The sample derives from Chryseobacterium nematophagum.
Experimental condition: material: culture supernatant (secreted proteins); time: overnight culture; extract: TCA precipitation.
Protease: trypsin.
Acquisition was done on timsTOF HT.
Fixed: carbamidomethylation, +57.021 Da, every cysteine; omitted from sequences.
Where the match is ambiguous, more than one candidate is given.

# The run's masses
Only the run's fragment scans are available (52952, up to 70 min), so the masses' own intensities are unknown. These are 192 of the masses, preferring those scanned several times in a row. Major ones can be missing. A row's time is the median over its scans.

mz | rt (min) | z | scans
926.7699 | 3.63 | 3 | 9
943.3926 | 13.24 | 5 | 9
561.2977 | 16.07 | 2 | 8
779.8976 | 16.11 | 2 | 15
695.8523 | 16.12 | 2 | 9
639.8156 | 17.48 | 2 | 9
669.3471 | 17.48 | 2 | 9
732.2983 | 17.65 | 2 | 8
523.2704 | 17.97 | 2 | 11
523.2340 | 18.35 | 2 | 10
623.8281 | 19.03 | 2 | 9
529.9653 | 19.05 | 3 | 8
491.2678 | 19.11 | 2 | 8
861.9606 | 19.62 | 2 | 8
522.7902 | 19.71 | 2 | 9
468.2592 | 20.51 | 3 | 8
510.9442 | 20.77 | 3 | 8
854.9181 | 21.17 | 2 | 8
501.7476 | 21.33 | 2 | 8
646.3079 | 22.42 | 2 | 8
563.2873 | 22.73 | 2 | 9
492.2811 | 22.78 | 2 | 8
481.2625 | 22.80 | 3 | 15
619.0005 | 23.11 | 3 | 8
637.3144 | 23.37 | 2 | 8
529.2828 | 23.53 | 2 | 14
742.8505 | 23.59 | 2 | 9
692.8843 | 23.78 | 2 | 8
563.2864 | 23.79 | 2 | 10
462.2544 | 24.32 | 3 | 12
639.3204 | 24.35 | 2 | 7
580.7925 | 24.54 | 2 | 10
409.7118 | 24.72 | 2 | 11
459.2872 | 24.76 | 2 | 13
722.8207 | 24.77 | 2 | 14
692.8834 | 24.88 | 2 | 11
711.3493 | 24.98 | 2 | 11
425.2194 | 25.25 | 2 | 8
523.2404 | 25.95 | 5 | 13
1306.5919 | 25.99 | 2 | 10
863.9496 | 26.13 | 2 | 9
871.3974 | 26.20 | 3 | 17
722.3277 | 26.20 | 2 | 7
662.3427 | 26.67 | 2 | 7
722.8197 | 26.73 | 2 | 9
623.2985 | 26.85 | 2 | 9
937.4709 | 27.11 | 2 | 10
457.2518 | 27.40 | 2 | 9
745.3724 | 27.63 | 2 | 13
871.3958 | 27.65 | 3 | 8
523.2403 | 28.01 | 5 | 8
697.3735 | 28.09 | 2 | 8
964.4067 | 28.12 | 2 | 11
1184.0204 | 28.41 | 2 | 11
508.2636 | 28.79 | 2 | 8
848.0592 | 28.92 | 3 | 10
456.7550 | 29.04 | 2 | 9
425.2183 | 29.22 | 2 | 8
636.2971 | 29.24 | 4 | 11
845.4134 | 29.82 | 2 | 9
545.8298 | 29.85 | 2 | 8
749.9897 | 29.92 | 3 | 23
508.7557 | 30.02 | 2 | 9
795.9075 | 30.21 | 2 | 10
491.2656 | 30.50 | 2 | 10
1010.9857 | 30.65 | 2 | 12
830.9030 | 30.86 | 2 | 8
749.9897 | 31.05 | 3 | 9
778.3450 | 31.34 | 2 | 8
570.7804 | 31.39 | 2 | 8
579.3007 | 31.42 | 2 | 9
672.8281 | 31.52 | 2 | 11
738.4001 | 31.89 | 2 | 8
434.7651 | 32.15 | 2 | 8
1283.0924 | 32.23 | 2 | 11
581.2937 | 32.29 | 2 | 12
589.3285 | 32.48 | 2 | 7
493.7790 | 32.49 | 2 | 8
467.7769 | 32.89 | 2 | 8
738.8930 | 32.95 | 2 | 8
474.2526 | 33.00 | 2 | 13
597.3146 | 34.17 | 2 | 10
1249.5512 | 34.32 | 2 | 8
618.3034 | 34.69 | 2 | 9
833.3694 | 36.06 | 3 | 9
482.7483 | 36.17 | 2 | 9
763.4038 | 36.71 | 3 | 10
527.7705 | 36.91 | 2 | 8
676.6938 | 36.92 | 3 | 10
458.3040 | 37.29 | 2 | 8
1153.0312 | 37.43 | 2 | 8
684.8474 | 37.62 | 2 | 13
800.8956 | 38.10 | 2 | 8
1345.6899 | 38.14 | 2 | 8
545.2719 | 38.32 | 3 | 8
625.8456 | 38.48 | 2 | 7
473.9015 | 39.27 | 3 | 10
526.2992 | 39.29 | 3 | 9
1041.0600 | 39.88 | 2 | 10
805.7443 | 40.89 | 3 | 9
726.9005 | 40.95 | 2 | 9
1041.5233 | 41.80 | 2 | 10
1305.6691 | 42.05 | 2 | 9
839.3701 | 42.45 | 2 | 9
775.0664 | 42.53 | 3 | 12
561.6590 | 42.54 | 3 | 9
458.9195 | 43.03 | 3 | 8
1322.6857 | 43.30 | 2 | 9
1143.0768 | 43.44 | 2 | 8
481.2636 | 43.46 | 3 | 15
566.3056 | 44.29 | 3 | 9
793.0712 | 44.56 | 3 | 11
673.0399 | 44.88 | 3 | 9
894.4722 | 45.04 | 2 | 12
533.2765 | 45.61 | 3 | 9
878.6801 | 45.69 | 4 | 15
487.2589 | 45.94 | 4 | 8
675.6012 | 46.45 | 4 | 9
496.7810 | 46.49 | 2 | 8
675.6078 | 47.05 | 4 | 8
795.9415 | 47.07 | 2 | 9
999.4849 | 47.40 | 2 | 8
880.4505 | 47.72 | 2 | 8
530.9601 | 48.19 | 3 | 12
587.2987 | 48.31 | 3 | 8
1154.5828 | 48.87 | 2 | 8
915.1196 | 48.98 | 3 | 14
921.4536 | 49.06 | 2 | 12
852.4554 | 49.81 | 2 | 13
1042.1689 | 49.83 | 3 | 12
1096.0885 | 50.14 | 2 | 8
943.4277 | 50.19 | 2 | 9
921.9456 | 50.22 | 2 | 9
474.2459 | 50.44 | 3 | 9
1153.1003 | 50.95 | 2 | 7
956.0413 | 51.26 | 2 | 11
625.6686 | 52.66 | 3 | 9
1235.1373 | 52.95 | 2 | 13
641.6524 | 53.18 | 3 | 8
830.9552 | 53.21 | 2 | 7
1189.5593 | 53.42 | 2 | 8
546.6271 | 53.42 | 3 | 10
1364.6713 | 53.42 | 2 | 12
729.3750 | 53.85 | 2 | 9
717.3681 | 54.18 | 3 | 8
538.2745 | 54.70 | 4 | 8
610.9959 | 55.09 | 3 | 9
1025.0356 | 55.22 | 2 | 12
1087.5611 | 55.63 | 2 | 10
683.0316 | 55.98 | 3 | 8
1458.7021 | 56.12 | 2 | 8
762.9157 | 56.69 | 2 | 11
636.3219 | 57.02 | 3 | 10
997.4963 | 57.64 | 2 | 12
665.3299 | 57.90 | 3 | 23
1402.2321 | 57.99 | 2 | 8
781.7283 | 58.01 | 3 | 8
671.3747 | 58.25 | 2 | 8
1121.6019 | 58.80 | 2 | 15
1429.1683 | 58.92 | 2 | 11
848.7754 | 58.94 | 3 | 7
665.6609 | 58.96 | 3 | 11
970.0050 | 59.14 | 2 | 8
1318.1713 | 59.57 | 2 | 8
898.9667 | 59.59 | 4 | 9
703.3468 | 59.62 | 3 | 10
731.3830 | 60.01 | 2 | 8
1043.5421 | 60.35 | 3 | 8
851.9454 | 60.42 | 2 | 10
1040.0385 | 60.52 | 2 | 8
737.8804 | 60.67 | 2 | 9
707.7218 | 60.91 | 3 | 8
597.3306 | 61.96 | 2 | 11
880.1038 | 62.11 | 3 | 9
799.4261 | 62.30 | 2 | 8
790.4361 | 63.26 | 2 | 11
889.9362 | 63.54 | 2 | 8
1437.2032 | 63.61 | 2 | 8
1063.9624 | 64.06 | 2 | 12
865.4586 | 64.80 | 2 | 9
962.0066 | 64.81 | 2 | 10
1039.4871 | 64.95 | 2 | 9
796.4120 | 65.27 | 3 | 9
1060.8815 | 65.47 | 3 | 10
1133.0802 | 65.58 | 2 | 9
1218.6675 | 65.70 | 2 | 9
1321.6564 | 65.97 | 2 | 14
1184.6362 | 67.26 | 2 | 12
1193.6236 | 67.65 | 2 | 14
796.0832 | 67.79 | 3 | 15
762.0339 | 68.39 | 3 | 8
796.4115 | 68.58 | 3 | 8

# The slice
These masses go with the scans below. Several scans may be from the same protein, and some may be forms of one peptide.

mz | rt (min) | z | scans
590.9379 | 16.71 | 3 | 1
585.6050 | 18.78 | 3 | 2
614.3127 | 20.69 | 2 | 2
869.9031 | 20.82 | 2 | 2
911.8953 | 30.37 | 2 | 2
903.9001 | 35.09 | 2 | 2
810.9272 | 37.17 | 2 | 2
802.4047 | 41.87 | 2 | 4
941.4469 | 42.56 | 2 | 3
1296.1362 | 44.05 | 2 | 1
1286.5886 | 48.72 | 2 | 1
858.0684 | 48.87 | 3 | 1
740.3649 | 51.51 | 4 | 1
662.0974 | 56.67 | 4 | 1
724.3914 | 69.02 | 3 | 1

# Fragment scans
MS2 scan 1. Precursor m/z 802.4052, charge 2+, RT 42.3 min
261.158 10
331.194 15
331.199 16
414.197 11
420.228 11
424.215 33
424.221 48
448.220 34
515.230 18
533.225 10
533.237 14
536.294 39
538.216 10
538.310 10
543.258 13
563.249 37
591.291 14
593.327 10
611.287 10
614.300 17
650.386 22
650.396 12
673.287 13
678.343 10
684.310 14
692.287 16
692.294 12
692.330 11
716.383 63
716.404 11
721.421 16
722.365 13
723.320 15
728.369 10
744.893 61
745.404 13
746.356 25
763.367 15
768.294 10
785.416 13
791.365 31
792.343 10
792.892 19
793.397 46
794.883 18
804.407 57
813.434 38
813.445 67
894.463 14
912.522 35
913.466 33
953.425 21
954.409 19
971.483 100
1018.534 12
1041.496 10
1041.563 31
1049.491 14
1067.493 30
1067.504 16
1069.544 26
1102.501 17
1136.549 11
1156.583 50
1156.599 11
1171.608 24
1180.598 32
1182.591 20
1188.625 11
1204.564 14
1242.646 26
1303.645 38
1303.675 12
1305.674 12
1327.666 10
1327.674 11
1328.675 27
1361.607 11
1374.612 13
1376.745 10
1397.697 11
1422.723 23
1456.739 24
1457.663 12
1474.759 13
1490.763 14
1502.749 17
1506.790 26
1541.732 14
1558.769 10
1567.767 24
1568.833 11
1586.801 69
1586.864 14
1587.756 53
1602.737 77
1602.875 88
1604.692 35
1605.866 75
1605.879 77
Top hit: DGKFDEVYLIYNK [high]
Marked peaks: y2 = 261.16, a4 = 420.23, y3 = 424.22, b4 = 448.22, b5 = 563.25, y5 = 650.39, b6 = 692.29, y11^2 = 716.38, y12^2 = 744.89, a7 = 763.37, b7 = 791.37, precursor-H2O^2 = 793.40, y6 = 813.45, y7 = 912.52, b8 = 954.41, y8 = 1041.56, b9-H2O = 1049.49, b9 = 1067.50, y9 = 1156.58, b10 = 1180.60, y10 = 1303.65
Likely co-fragmented peptide: AGTMATVGTTSFFPSK/2 at m/z 801.90, with y3 = 331.20, b6 = 533.24, y9 = 971.48, y11 = 1171.61, y12 = 1242.65

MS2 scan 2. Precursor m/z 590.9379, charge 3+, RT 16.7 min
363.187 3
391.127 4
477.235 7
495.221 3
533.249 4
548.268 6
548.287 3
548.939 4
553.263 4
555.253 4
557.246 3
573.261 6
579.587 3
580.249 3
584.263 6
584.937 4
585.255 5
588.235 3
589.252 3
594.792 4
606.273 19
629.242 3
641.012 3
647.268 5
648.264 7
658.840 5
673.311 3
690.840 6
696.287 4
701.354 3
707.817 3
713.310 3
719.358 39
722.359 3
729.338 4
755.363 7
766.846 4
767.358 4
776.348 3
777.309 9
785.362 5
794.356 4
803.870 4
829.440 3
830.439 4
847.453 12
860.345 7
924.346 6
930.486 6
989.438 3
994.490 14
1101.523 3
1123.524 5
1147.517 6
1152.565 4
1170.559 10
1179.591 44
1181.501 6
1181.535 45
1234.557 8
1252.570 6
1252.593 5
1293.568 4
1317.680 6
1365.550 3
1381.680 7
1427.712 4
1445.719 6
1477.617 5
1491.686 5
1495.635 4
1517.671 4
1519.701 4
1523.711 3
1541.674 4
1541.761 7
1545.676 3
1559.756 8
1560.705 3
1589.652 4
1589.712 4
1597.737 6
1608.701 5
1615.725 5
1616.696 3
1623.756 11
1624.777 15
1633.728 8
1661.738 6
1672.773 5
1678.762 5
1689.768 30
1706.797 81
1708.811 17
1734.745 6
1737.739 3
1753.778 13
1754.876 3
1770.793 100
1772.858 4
Top hit: M[Oxidation]NEKEEM[Oxidation]KLENSEK [high]
Marked peaks: y3 = 363.19, b3 = 391.13, y4 = 477.24, y9-H2O^2 = 553.26, precursor-H2O^3 = 584.94, precursor-NH3^3 = 585.26, y5-NH3 = 589.25, y5 = 606.27, b5 = 648.26, y11-CH4SO^2 = 658.84, y11^2 = 690.84, b11-NH3^2 = 696.29, y6-H2O = 701.35, b6-CH4SO = 713.31, y6 = 719.36, y12^2 = 755.36, b6 = 777.31, y13-NH3^2 = 803.87, y7-H2O = 829.44, y7-NH3 = 830.44, y7 = 847.45, b7-CH4SO = 860.35, b7 = 924.35, y8-CH4SO = 930.49, y8 = 994.49, b9-CH4SO = 1101.52, y9 = 1123.52, b9-H2O = 1147.52, y10-H2O = 1234.56, y10 = 1252.57, y12-CH4SO = 1445.72, b12-H2O = 1477.62, y12-H2O = 1491.69, b12 = 1495.64, y13-CH4SO = 1559.76, y13 = 1623.76, precursor = 1770.79

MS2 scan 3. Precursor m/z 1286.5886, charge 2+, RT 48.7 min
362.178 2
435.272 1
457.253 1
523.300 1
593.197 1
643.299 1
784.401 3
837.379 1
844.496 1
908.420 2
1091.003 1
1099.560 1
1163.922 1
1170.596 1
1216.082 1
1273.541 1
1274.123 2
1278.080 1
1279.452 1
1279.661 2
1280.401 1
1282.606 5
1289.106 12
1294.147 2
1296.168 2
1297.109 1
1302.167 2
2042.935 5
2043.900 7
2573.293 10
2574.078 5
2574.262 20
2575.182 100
Top hit: GMIIDSYGADSNYSGEKFDSFLR [low]
Marked peaks: y3 = 435.27, y6 = 784.40, b8 = 837.38, b9 = 908.42, precursor-NH3^2 = 1278.08, y18 = 2042.94

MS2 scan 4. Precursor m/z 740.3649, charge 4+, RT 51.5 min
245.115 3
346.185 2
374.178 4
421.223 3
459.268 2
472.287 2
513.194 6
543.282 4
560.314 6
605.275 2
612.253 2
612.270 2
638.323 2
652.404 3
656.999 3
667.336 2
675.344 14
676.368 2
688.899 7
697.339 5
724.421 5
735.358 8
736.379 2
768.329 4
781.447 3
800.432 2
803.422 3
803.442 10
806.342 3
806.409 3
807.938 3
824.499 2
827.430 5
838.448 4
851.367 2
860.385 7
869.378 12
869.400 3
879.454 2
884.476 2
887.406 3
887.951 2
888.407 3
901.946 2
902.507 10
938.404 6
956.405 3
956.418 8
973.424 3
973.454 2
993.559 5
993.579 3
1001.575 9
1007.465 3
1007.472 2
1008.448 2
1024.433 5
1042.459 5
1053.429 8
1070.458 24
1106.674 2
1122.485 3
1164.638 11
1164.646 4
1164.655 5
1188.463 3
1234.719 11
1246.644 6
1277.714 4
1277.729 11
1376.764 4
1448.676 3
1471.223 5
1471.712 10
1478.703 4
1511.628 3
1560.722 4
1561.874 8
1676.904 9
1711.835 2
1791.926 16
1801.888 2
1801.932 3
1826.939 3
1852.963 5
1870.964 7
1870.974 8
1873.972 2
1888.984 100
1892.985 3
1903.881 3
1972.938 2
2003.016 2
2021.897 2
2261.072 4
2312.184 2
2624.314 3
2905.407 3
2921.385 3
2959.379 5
Top hit: TYRFEGDSNPDDNAVLYVVKDTLGNR [high]
Marked peaks: y3 = 346.19, b3 = 421.22, y4 = 459.27, internal-PDDNA = 513.19, y5-NH3 = 543.28, y5 = 560.31, y6 = 675.34, y12^2 = 688.90, b5 = 697.34, y13^2 = 724.42, y14^2 = 781.45, y7 = 803.44, b7-H2O = 851.37, b7 = 869.38, y16-NH3^2 = 887.95, y8 = 902.51, b8-H2O = 938.40, b8 = 956.41, y9 = 1001.58, a9 = 1042.46, b9-NH3 = 1053.43, b9 = 1070.46, y10 = 1164.64, y11 = 1277.71, b13 = 1511.63, y14 = 1561.87, y15 = 1676.90, y16 = 1791.93, y17-H2O = 1870.96, y17 = 1888.98, y18 = 2003.02

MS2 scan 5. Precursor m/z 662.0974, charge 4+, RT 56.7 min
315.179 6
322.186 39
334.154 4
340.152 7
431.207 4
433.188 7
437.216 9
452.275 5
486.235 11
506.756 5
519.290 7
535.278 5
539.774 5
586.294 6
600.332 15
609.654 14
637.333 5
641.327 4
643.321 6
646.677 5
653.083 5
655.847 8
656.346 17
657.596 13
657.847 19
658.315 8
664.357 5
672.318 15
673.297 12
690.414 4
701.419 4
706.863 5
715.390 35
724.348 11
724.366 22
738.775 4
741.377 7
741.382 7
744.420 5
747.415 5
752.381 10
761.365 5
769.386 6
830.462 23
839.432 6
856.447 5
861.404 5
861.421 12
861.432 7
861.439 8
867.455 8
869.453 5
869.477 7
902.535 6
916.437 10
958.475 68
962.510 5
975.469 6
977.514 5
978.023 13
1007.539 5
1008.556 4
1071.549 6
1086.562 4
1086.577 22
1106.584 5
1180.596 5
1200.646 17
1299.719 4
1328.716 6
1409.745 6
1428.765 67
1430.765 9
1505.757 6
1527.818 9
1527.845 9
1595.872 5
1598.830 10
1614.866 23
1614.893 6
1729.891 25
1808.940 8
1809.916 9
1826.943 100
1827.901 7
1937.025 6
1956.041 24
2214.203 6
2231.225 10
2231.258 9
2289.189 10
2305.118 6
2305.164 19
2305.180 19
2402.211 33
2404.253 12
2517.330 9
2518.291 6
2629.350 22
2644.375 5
Top hit: no confident match

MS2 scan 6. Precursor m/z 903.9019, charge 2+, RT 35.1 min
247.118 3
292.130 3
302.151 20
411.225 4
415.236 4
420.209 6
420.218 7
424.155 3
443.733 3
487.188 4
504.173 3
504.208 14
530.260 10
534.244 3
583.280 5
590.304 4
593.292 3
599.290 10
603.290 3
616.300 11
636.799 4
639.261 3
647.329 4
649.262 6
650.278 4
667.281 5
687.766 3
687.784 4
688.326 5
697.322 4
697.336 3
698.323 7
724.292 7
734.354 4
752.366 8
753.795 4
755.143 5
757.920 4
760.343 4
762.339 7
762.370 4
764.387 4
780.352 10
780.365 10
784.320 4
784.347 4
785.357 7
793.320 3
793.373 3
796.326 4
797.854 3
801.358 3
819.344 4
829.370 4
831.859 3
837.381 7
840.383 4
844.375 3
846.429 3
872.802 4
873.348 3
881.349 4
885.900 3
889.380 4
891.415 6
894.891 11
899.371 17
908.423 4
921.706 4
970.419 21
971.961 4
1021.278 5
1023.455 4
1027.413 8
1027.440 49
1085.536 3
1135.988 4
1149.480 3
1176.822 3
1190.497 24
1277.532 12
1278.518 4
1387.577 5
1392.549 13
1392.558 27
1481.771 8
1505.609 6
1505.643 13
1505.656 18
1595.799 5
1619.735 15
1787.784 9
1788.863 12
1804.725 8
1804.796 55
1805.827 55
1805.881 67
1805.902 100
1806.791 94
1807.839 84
Top hit: GMIIDSYGADSNYSGEK [high]
Marked peaks: internal-YGA = 292.13, b3 = 302.15, b4 = 415.24, y4 = 420.21, b5 = 530.26, y5 = 583.28, b6-H2O = 599.29, y12^2 = 639.26, y13-H2O^2 = 687.78, y6 = 697.32, a7 = 752.37, b7-H2O = 762.34, b7 = 780.37, y7 = 784.35, y15-NH3^2 = 801.36, b8 = 837.38, y8-H2O = 881.35, precursor-H2O^2 = 894.89, y8 = 899.37, b9 = 908.42, y9 = 970.42, b10 = 1023.46, y10 = 1027.44, y11 = 1190.50, y12 = 1277.53, b13 = 1387.58, y13 = 1392.56, y14 = 1505.64, precursor = 1806.79

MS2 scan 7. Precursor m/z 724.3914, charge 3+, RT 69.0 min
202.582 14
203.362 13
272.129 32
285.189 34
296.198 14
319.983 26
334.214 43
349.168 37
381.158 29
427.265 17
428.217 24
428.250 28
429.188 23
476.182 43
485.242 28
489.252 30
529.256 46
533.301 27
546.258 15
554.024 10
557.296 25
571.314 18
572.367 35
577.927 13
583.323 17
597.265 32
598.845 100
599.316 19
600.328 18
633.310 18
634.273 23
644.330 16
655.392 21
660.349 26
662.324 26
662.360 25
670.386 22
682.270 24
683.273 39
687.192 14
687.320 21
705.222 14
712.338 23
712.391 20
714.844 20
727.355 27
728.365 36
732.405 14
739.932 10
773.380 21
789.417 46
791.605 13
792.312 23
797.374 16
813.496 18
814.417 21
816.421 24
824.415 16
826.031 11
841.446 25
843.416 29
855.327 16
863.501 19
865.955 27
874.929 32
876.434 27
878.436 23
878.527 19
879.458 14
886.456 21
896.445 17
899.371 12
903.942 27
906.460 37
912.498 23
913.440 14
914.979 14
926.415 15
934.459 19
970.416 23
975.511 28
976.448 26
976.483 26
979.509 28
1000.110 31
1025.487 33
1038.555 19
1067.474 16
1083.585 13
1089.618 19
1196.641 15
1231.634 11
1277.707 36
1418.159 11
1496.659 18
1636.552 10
Top hit: QAAITNEILEIVSGAEALKNS [fairly high]
Marked peaks: b6 = 599.32, y12-H2O^2 = 600.33, y6-NH3 = 644.33, b7 = 728.37, y8 = 789.42, b8-NH3 = 824.42, b8 = 841.45, y9 = 876.43, y10 = 975.51, b10 = 1083.59, b11 = 1196.64, b12-H2O = 1277.71

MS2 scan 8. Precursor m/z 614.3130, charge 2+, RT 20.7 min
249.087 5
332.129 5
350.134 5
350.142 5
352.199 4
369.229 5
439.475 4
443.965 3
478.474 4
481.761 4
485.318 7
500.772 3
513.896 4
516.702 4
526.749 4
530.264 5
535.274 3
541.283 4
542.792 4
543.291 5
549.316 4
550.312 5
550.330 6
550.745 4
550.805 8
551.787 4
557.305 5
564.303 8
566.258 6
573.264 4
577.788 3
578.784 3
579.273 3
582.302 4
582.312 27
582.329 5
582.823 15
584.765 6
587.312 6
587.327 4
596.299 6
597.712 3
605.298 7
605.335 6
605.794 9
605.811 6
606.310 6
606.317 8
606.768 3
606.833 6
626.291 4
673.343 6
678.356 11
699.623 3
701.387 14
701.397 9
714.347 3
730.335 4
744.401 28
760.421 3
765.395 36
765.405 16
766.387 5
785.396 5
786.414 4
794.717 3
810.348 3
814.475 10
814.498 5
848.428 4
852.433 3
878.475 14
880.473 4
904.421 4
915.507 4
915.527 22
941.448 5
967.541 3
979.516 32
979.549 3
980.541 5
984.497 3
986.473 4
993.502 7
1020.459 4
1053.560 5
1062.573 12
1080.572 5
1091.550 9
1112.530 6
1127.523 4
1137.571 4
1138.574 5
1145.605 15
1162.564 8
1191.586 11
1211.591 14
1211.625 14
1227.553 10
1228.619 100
Top hit: M[Oxidation]TTLSEVM[Oxidation]RK [high]
Marked peaks: b2 = 249.09, b3-H2O = 332.13, b3 = 350.14, y8-NH3^2 = 481.76, y4-CH4SO = 485.32, y4 = 549.32, precursor-H2O^2 = 605.30, precursor-NH3^2 = 605.79, y5 = 678.36, y6-CH4SO = 701.40, y6 = 765.40, y7-CH4SO = 814.48, y7 = 878.48, y8-CH4SO = 915.53, y8 = 979.52, y9-H2O = 1062.57, y9 = 1080.57

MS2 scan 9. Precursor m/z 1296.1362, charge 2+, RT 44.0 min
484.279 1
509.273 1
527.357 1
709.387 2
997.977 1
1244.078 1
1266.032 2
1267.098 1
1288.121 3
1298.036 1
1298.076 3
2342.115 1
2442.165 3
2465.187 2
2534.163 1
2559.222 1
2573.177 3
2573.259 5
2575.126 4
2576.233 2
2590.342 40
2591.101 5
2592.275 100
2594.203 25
Top hit: LQELIQNVNSSSDPDQ[Deamidated]ISIYAQK [very low]; else LQELIQN[Deamidated]VNSSSDPDQISIYAQK [very low]; else LQELIQNVN[Deamidated]SSSDPDQISIYAQK [very low]; else LQELIQ[Deamidated]NVNSSSDPDQISIYAQK [very low]
Positional isomers that this scan does not fully resolve.
Marked peaks (first sequence): b4 = 484.28, y4 = 509.27, y6 = 709.39, y18^2 = 997.98

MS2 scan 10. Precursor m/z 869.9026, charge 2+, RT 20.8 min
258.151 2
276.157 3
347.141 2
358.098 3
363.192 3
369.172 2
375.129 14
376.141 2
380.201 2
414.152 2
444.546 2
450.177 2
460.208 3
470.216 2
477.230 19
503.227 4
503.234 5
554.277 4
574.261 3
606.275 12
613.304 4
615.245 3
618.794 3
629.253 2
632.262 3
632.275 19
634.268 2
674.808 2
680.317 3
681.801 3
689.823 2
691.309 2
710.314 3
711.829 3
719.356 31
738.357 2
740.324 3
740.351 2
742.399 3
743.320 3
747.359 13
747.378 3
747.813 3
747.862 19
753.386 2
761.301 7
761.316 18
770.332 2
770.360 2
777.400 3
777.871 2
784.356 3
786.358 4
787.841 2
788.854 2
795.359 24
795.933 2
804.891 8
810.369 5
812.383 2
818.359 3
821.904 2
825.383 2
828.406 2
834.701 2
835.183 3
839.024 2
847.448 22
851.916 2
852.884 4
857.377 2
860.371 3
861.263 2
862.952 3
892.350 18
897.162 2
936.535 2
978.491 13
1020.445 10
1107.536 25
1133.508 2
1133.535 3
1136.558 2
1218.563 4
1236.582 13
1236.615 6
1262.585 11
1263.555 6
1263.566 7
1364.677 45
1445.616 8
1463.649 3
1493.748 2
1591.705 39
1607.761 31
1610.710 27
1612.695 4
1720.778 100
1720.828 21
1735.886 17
Relative to scan 2, this peptide measures about 32.00 Da lighter. Shared peaks include scan 2's y3, y4, y5, y6 and y7. Shifted by that mass: that scan's b7 to 892.35, b12 to 1463.65.
Top hit: MNEKEEMKLENSEK [high]
Marked peaks: y2 = 276.16, a3 = 347.14, y3 = 363.19, b3 = 375.13, y4-NH3 = 460.21, y4 = 477.23, b4 = 503.23, y9^2 = 554.28, y5 = 606.28, b5-NH3 = 615.25, y10^2 = 618.79, b5 = 632.28, y6 = 719.36, y12-H2O^2 = 738.36, y12^2 = 747.36, y12^2 13C = 747.86, b6 = 761.32, b13-H2O^2 = 787.84, y7 = 847.45, b7 = 892.35, y8 = 978.49, b8 = 1020.45, y9 = 1107.54, b9 = 1133.54, y10-H2O = 1218.56, y10 = 1236.58, b10 = 1262.59, y11 = 1364.68, b12-H2O = 1445.62, b12 = 1463.65, y13 = 1607.76

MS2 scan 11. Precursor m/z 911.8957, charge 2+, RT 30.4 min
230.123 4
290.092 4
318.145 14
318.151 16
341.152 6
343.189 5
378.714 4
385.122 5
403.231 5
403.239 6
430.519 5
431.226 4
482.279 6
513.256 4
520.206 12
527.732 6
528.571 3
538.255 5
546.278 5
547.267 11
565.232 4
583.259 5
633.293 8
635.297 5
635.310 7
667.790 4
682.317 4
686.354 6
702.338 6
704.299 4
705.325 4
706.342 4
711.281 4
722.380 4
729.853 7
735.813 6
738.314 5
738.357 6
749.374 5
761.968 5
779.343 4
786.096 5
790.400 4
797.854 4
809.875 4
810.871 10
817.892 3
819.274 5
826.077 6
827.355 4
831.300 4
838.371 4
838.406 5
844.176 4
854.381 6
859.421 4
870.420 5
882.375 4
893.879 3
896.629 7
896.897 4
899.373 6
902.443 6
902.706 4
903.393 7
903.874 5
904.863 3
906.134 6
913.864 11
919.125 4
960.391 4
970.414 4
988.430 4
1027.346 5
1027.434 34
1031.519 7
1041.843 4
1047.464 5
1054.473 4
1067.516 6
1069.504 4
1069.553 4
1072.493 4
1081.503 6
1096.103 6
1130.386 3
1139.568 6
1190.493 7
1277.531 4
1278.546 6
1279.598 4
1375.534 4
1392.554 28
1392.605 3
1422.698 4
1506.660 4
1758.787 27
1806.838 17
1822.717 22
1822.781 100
Relative to scan 6, the neutral mass is about 15.99 Da heavier. Recurring here: scan 6's y8, y9, y10, y11, y12 and y13. Shifted by that mass: that scan's b4 to 431.23.
Top hit: GM[Oxidation]IIDSYGADSNYSGEK [high]
Marked peaks: b3 = 318.15, a4 = 403.24, b4 = 431.23, b6 = 633.29, y15^2 = 809.88, y8 = 899.37, precursor-NH3^2 = 903.39, y9 = 970.41, y10 = 1027.43, y11 = 1190.49, y12 = 1277.53, y13-NH3 = 1375.53, y13 = 1392.55, precursor = 1822.78

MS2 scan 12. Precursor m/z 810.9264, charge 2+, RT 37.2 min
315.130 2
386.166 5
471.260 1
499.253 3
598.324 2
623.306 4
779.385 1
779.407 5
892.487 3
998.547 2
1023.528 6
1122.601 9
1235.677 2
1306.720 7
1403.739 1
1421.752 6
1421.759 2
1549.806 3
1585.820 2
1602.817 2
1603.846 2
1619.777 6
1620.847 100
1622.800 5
Top hit: AQDAIVMLRPYSEK [high]
Marked peaks: b3 = 315.13, b4 = 386.17, a5 = 471.26, b5 = 499.25, b6 = 598.32, y5 = 623.31, y6 = 779.41, y7 = 892.49, b9 = 998.55, y8 = 1023.53, y9 = 1122.60, y10 = 1235.68, y11 = 1306.72, y12-H2O = 1403.74, y12 = 1421.75, y13 = 1549.81, precursor = 1620.85

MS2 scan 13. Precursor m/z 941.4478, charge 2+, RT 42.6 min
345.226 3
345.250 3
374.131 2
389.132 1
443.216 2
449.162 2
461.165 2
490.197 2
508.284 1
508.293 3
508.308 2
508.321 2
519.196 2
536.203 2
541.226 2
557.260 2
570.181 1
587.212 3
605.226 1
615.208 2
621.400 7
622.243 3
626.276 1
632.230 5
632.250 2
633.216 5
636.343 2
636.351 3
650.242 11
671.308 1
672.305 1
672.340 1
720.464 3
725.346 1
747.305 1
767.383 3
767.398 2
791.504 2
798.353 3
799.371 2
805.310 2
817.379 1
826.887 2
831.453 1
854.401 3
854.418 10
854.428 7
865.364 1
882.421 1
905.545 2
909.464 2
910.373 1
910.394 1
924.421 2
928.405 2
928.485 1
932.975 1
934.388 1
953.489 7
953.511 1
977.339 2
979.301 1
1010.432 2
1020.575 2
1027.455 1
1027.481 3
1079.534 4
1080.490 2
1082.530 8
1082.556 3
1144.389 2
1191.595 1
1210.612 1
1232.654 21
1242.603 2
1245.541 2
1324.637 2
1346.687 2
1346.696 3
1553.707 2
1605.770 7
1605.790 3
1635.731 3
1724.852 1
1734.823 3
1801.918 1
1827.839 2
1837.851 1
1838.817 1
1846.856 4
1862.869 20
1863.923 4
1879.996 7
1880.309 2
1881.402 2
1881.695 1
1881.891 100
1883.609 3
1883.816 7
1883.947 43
Top hit: FEGDSNPDDNAVLYVVK [high]
Marked peaks: y3 = 345.25, b4 = 449.16, y4 = 508.31, b5 = 536.20, y5 = 621.40, a6 = 622.24, b6-H2O = 632.23, b6-NH3 = 633.22, b6 = 650.24, y6 = 720.46, b7 = 747.31, y7 = 791.50, y8 = 905.55, b9 = 977.34, y9 = 1020.58, y11 = 1232.65, y12 = 1346.70, y15 = 1605.77, y16 = 1734.82, precursor = 1881.89
Likely co-fragmented peptide: IDVDNNQEVSMQYGIR/2 at m/z 940.94, with y3 = 345.23, b4 = 443.22, b5 = 557.26, y5 = 636.34, y6 = 767.38, y7 = 854.42, b8 = 928.41, y8 = 953.49, y9 = 1082.53, b11 = 1245.54, y11 = 1324.64, y13 = 1553.71

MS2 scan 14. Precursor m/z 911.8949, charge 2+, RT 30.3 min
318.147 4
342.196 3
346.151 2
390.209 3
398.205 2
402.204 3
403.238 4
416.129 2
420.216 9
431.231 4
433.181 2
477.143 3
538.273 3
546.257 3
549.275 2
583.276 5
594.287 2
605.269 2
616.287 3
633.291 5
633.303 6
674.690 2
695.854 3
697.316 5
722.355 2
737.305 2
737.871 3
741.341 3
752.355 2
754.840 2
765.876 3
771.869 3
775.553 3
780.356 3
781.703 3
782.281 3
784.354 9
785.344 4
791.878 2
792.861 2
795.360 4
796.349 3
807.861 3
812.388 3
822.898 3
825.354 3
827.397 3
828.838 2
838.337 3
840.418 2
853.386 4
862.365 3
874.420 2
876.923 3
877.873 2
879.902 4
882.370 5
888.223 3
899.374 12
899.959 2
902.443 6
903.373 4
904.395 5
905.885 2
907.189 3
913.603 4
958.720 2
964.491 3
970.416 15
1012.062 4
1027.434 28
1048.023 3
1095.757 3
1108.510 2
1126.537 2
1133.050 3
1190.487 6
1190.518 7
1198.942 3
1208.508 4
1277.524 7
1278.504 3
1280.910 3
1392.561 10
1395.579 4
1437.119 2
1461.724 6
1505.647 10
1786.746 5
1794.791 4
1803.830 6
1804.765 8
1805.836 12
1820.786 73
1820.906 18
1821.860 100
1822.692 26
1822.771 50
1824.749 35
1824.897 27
Same precursor as scan 11 and at about the same time. Shared peaks include scan 11's b4, b6, y8, y9, y10, y11, y12 and y13.
Top hit: GM[Oxidation]IIDSYGADSNYSGEK [high]
Marked peaks: b3 = 318.15, y4-H2O = 402.20, a4 = 403.24, y4 = 420.22, b4 = 431.23, b5 = 546.26, y5 = 583.28, b6 = 633.29, y6 = 697.32, y7 = 784.35, b7 = 796.35, b8 = 853.39, y8 = 899.37, precursor-NH3^2 = 903.37, y9 = 970.42, y10 = 1027.43, y11 = 1190.49, y12 = 1277.52, y13 = 1392.56, y14 = 1505.65

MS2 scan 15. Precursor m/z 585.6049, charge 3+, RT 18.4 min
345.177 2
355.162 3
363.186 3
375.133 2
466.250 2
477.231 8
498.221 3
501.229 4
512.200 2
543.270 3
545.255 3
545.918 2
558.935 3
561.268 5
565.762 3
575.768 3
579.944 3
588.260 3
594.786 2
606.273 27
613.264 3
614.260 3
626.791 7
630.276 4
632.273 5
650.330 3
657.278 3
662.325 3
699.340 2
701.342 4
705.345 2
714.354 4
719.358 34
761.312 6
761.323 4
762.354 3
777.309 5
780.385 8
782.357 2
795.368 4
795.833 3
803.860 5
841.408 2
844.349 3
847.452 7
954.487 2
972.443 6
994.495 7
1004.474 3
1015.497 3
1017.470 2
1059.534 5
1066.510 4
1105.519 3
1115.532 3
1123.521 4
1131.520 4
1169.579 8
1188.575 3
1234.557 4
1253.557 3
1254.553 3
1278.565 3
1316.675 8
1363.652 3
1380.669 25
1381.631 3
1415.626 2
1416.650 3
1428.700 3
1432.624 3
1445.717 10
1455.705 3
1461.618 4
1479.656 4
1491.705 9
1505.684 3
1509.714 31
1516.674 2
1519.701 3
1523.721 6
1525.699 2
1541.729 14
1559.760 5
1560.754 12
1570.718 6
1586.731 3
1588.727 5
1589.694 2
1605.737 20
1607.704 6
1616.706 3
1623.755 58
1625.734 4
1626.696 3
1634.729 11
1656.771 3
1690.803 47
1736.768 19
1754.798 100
Relative to scan 2, the neutral mass is about 16.00 Da lighter. Recurring here: scan 2's y3, y4, y5, y6, y7, y8, y9 and y13. Moved by the same mass: scan 2's b3 to 375.13, b5 to 632.27, b6 to 761.31, b12 to 1479.66.
Top hit: MNEKEEM[Oxidation]KLENSEK [high]
Marked peaks: y3-H2O = 345.18, y3 = 363.19, b3 = 375.13, y4 = 477.23, internal-NEKE = 501.23, y5-H2O = 588.26, y5 = 606.27, b5-H2O = 614.26, y10^2 = 626.79, b5 = 632.27, y6-H2O = 701.34, y6 = 719.36, b6 = 761.31, b13-H2O^2 = 795.83, y13-NH3^2 = 803.86, b7-CH4SO = 844.35, y7 = 847.45, b8-CH4SO = 972.44, y8 = 994.50, y9-CH4SO = 1059.53, y9-H2O = 1105.52, y9 = 1123.52, b9-H2O = 1131.52, y10-CH4SO = 1188.58, y10-H2O = 1234.56, b10 = 1278.57, y11-CH4SO = 1316.68, y11-NH3 = 1363.65, y11 = 1380.67, y12-CH4SO = 1445.72, b12 = 1479.66, y12-H2O = 1491.71, y12 = 1509.71, y13-CH4SO = 1559.76, y13-H2O = 1605.74, y13 = 1623.76, precursor = 1754.80

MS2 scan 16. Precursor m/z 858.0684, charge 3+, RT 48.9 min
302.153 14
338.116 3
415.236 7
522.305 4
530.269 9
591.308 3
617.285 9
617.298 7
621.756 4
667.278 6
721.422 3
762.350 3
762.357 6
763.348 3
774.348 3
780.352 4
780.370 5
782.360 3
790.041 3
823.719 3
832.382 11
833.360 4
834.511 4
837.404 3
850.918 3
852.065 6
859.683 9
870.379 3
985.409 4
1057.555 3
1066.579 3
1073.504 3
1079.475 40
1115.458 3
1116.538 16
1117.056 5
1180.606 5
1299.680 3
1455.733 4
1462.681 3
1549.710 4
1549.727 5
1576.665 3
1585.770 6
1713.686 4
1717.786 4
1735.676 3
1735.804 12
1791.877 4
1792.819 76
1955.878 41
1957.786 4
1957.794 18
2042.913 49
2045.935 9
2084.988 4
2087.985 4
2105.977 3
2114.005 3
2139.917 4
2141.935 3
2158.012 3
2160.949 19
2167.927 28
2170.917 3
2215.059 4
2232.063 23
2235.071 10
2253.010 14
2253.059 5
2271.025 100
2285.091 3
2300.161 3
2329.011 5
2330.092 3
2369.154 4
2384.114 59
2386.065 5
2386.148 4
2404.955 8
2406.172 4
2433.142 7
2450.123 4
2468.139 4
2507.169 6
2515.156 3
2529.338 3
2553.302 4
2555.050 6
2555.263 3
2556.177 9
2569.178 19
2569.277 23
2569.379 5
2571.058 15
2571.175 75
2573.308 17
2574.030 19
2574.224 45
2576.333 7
Compared with scan 6, the neutral mass is about 765.39 Da heavier. The peaks in common include scan 6's b3, b4, b5 and b7. Shifted by that mass: that scan's y7 to 1549.73 (y13 here), y9 to 1735.80 (y15 here), y10 to 1792.82 (y16 here), y11 to 1955.88 (y17 here), y12 to 2042.91 (y18 here).
Top hit: GMIIDSYGADSNYSGEKFDSFLR [high]
Marked peaks: b3 = 302.15, b4 = 415.24, y4 = 522.31, b5 = 530.27, b6 = 617.30, b7-H2O = 762.35, b7 = 780.35, precursor-H2O^3 = 852.07, y19^2 = 1079.48, y12 = 1462.68, y13 = 1549.73, y15-H2O = 1717.79, y15 = 1735.80, y16 = 1792.82, y17 = 1955.88, y18 = 2042.91, y19-H2O = 2139.92, y20-H2O = 2253.01, y20 = 2271.03, y21 = 2384.11, y22 = 2515.16

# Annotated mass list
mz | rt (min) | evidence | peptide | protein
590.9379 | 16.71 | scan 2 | M[Oxidation]NEKEEM[Oxidation]KLENSEK | Phosphoribosylpyrophosphate synthetase (A0A3M7LGH6)
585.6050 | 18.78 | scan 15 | MNEKEEM[Oxidation]KLENSEK | Phosphoribosylpyrophosphate synthetase (A0A3M7LGH6)
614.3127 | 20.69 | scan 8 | M[Oxidation]TTLSEVM[Oxidation]RK | Phosphoribosylpyrophosphate synthetase (A0A3M7LGH6)
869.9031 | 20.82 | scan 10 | MNEKEEMKLENSEK | Phosphoribosylpyrophosphate synthetase (A0A3M7LGH6)
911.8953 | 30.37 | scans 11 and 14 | GM[Oxidation]IIDSYGADSNYSGEK | Phosphoribosylpyrophosphate synthetase (A0A3M7LGH6)
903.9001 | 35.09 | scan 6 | GMIIDSYGADSNYSGEK | Phosphoribosylpyrophosphate synthetase (A0A3M7LGH6)
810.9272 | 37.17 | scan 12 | AQDAIVMLRPYSEK | atpG
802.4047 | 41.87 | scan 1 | DGKFDEVYLIYNK | atpG
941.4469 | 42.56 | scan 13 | FEGDSNPDDNAVLYVVK | Phosphoribosylpyrophosphate synthetase (A0A3M7LGH6)
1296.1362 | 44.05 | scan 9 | LQELIQNVNSSSDPDQ[Deamidated]ISIYAQK (only a guess) | atpG, if the peptide is right
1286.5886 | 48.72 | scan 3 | GMIIDSYGADSNYSGEKFDSFLR (uncertain) | Phosphoribosylpyrophosphate synthetase (A0A3M7LGH6), if the peptide is right
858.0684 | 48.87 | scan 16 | GMIIDSYGADSNYSGEKFDSFLR | Phosphoribosylpyrophosphate synthetase (A0A3M7LGH6)
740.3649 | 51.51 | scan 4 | TYRFEGDSNPDDNAVLYVVKDTLGNR | Phosphoribosylpyrophosphate synthetase (A0A3M7LGH6)
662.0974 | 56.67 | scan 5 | unlabelled | -
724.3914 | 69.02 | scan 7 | QAAITNEILEIVSGAEALKNS | atpG

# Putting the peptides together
- Scans 1, 7 and 12: 3 peptides of ATP synthase gamma chain (atpG, A0A3M7LA47). These scans cover residues 35-48, 160-172 and 267-287 of its 287 residues. Scan 9 may belong here too.
- Scans 2, 4, 6, 8, 10, 11, 13, 14, 15 and 16: 6 peptides of Phosphoribosylpyrophosphate synthetase (D1632_01565, A0A3M7LGH6). These scans cover residues 10-19, 31-44 and 56-104 of its 116 residues. Scan 3 may belong here too.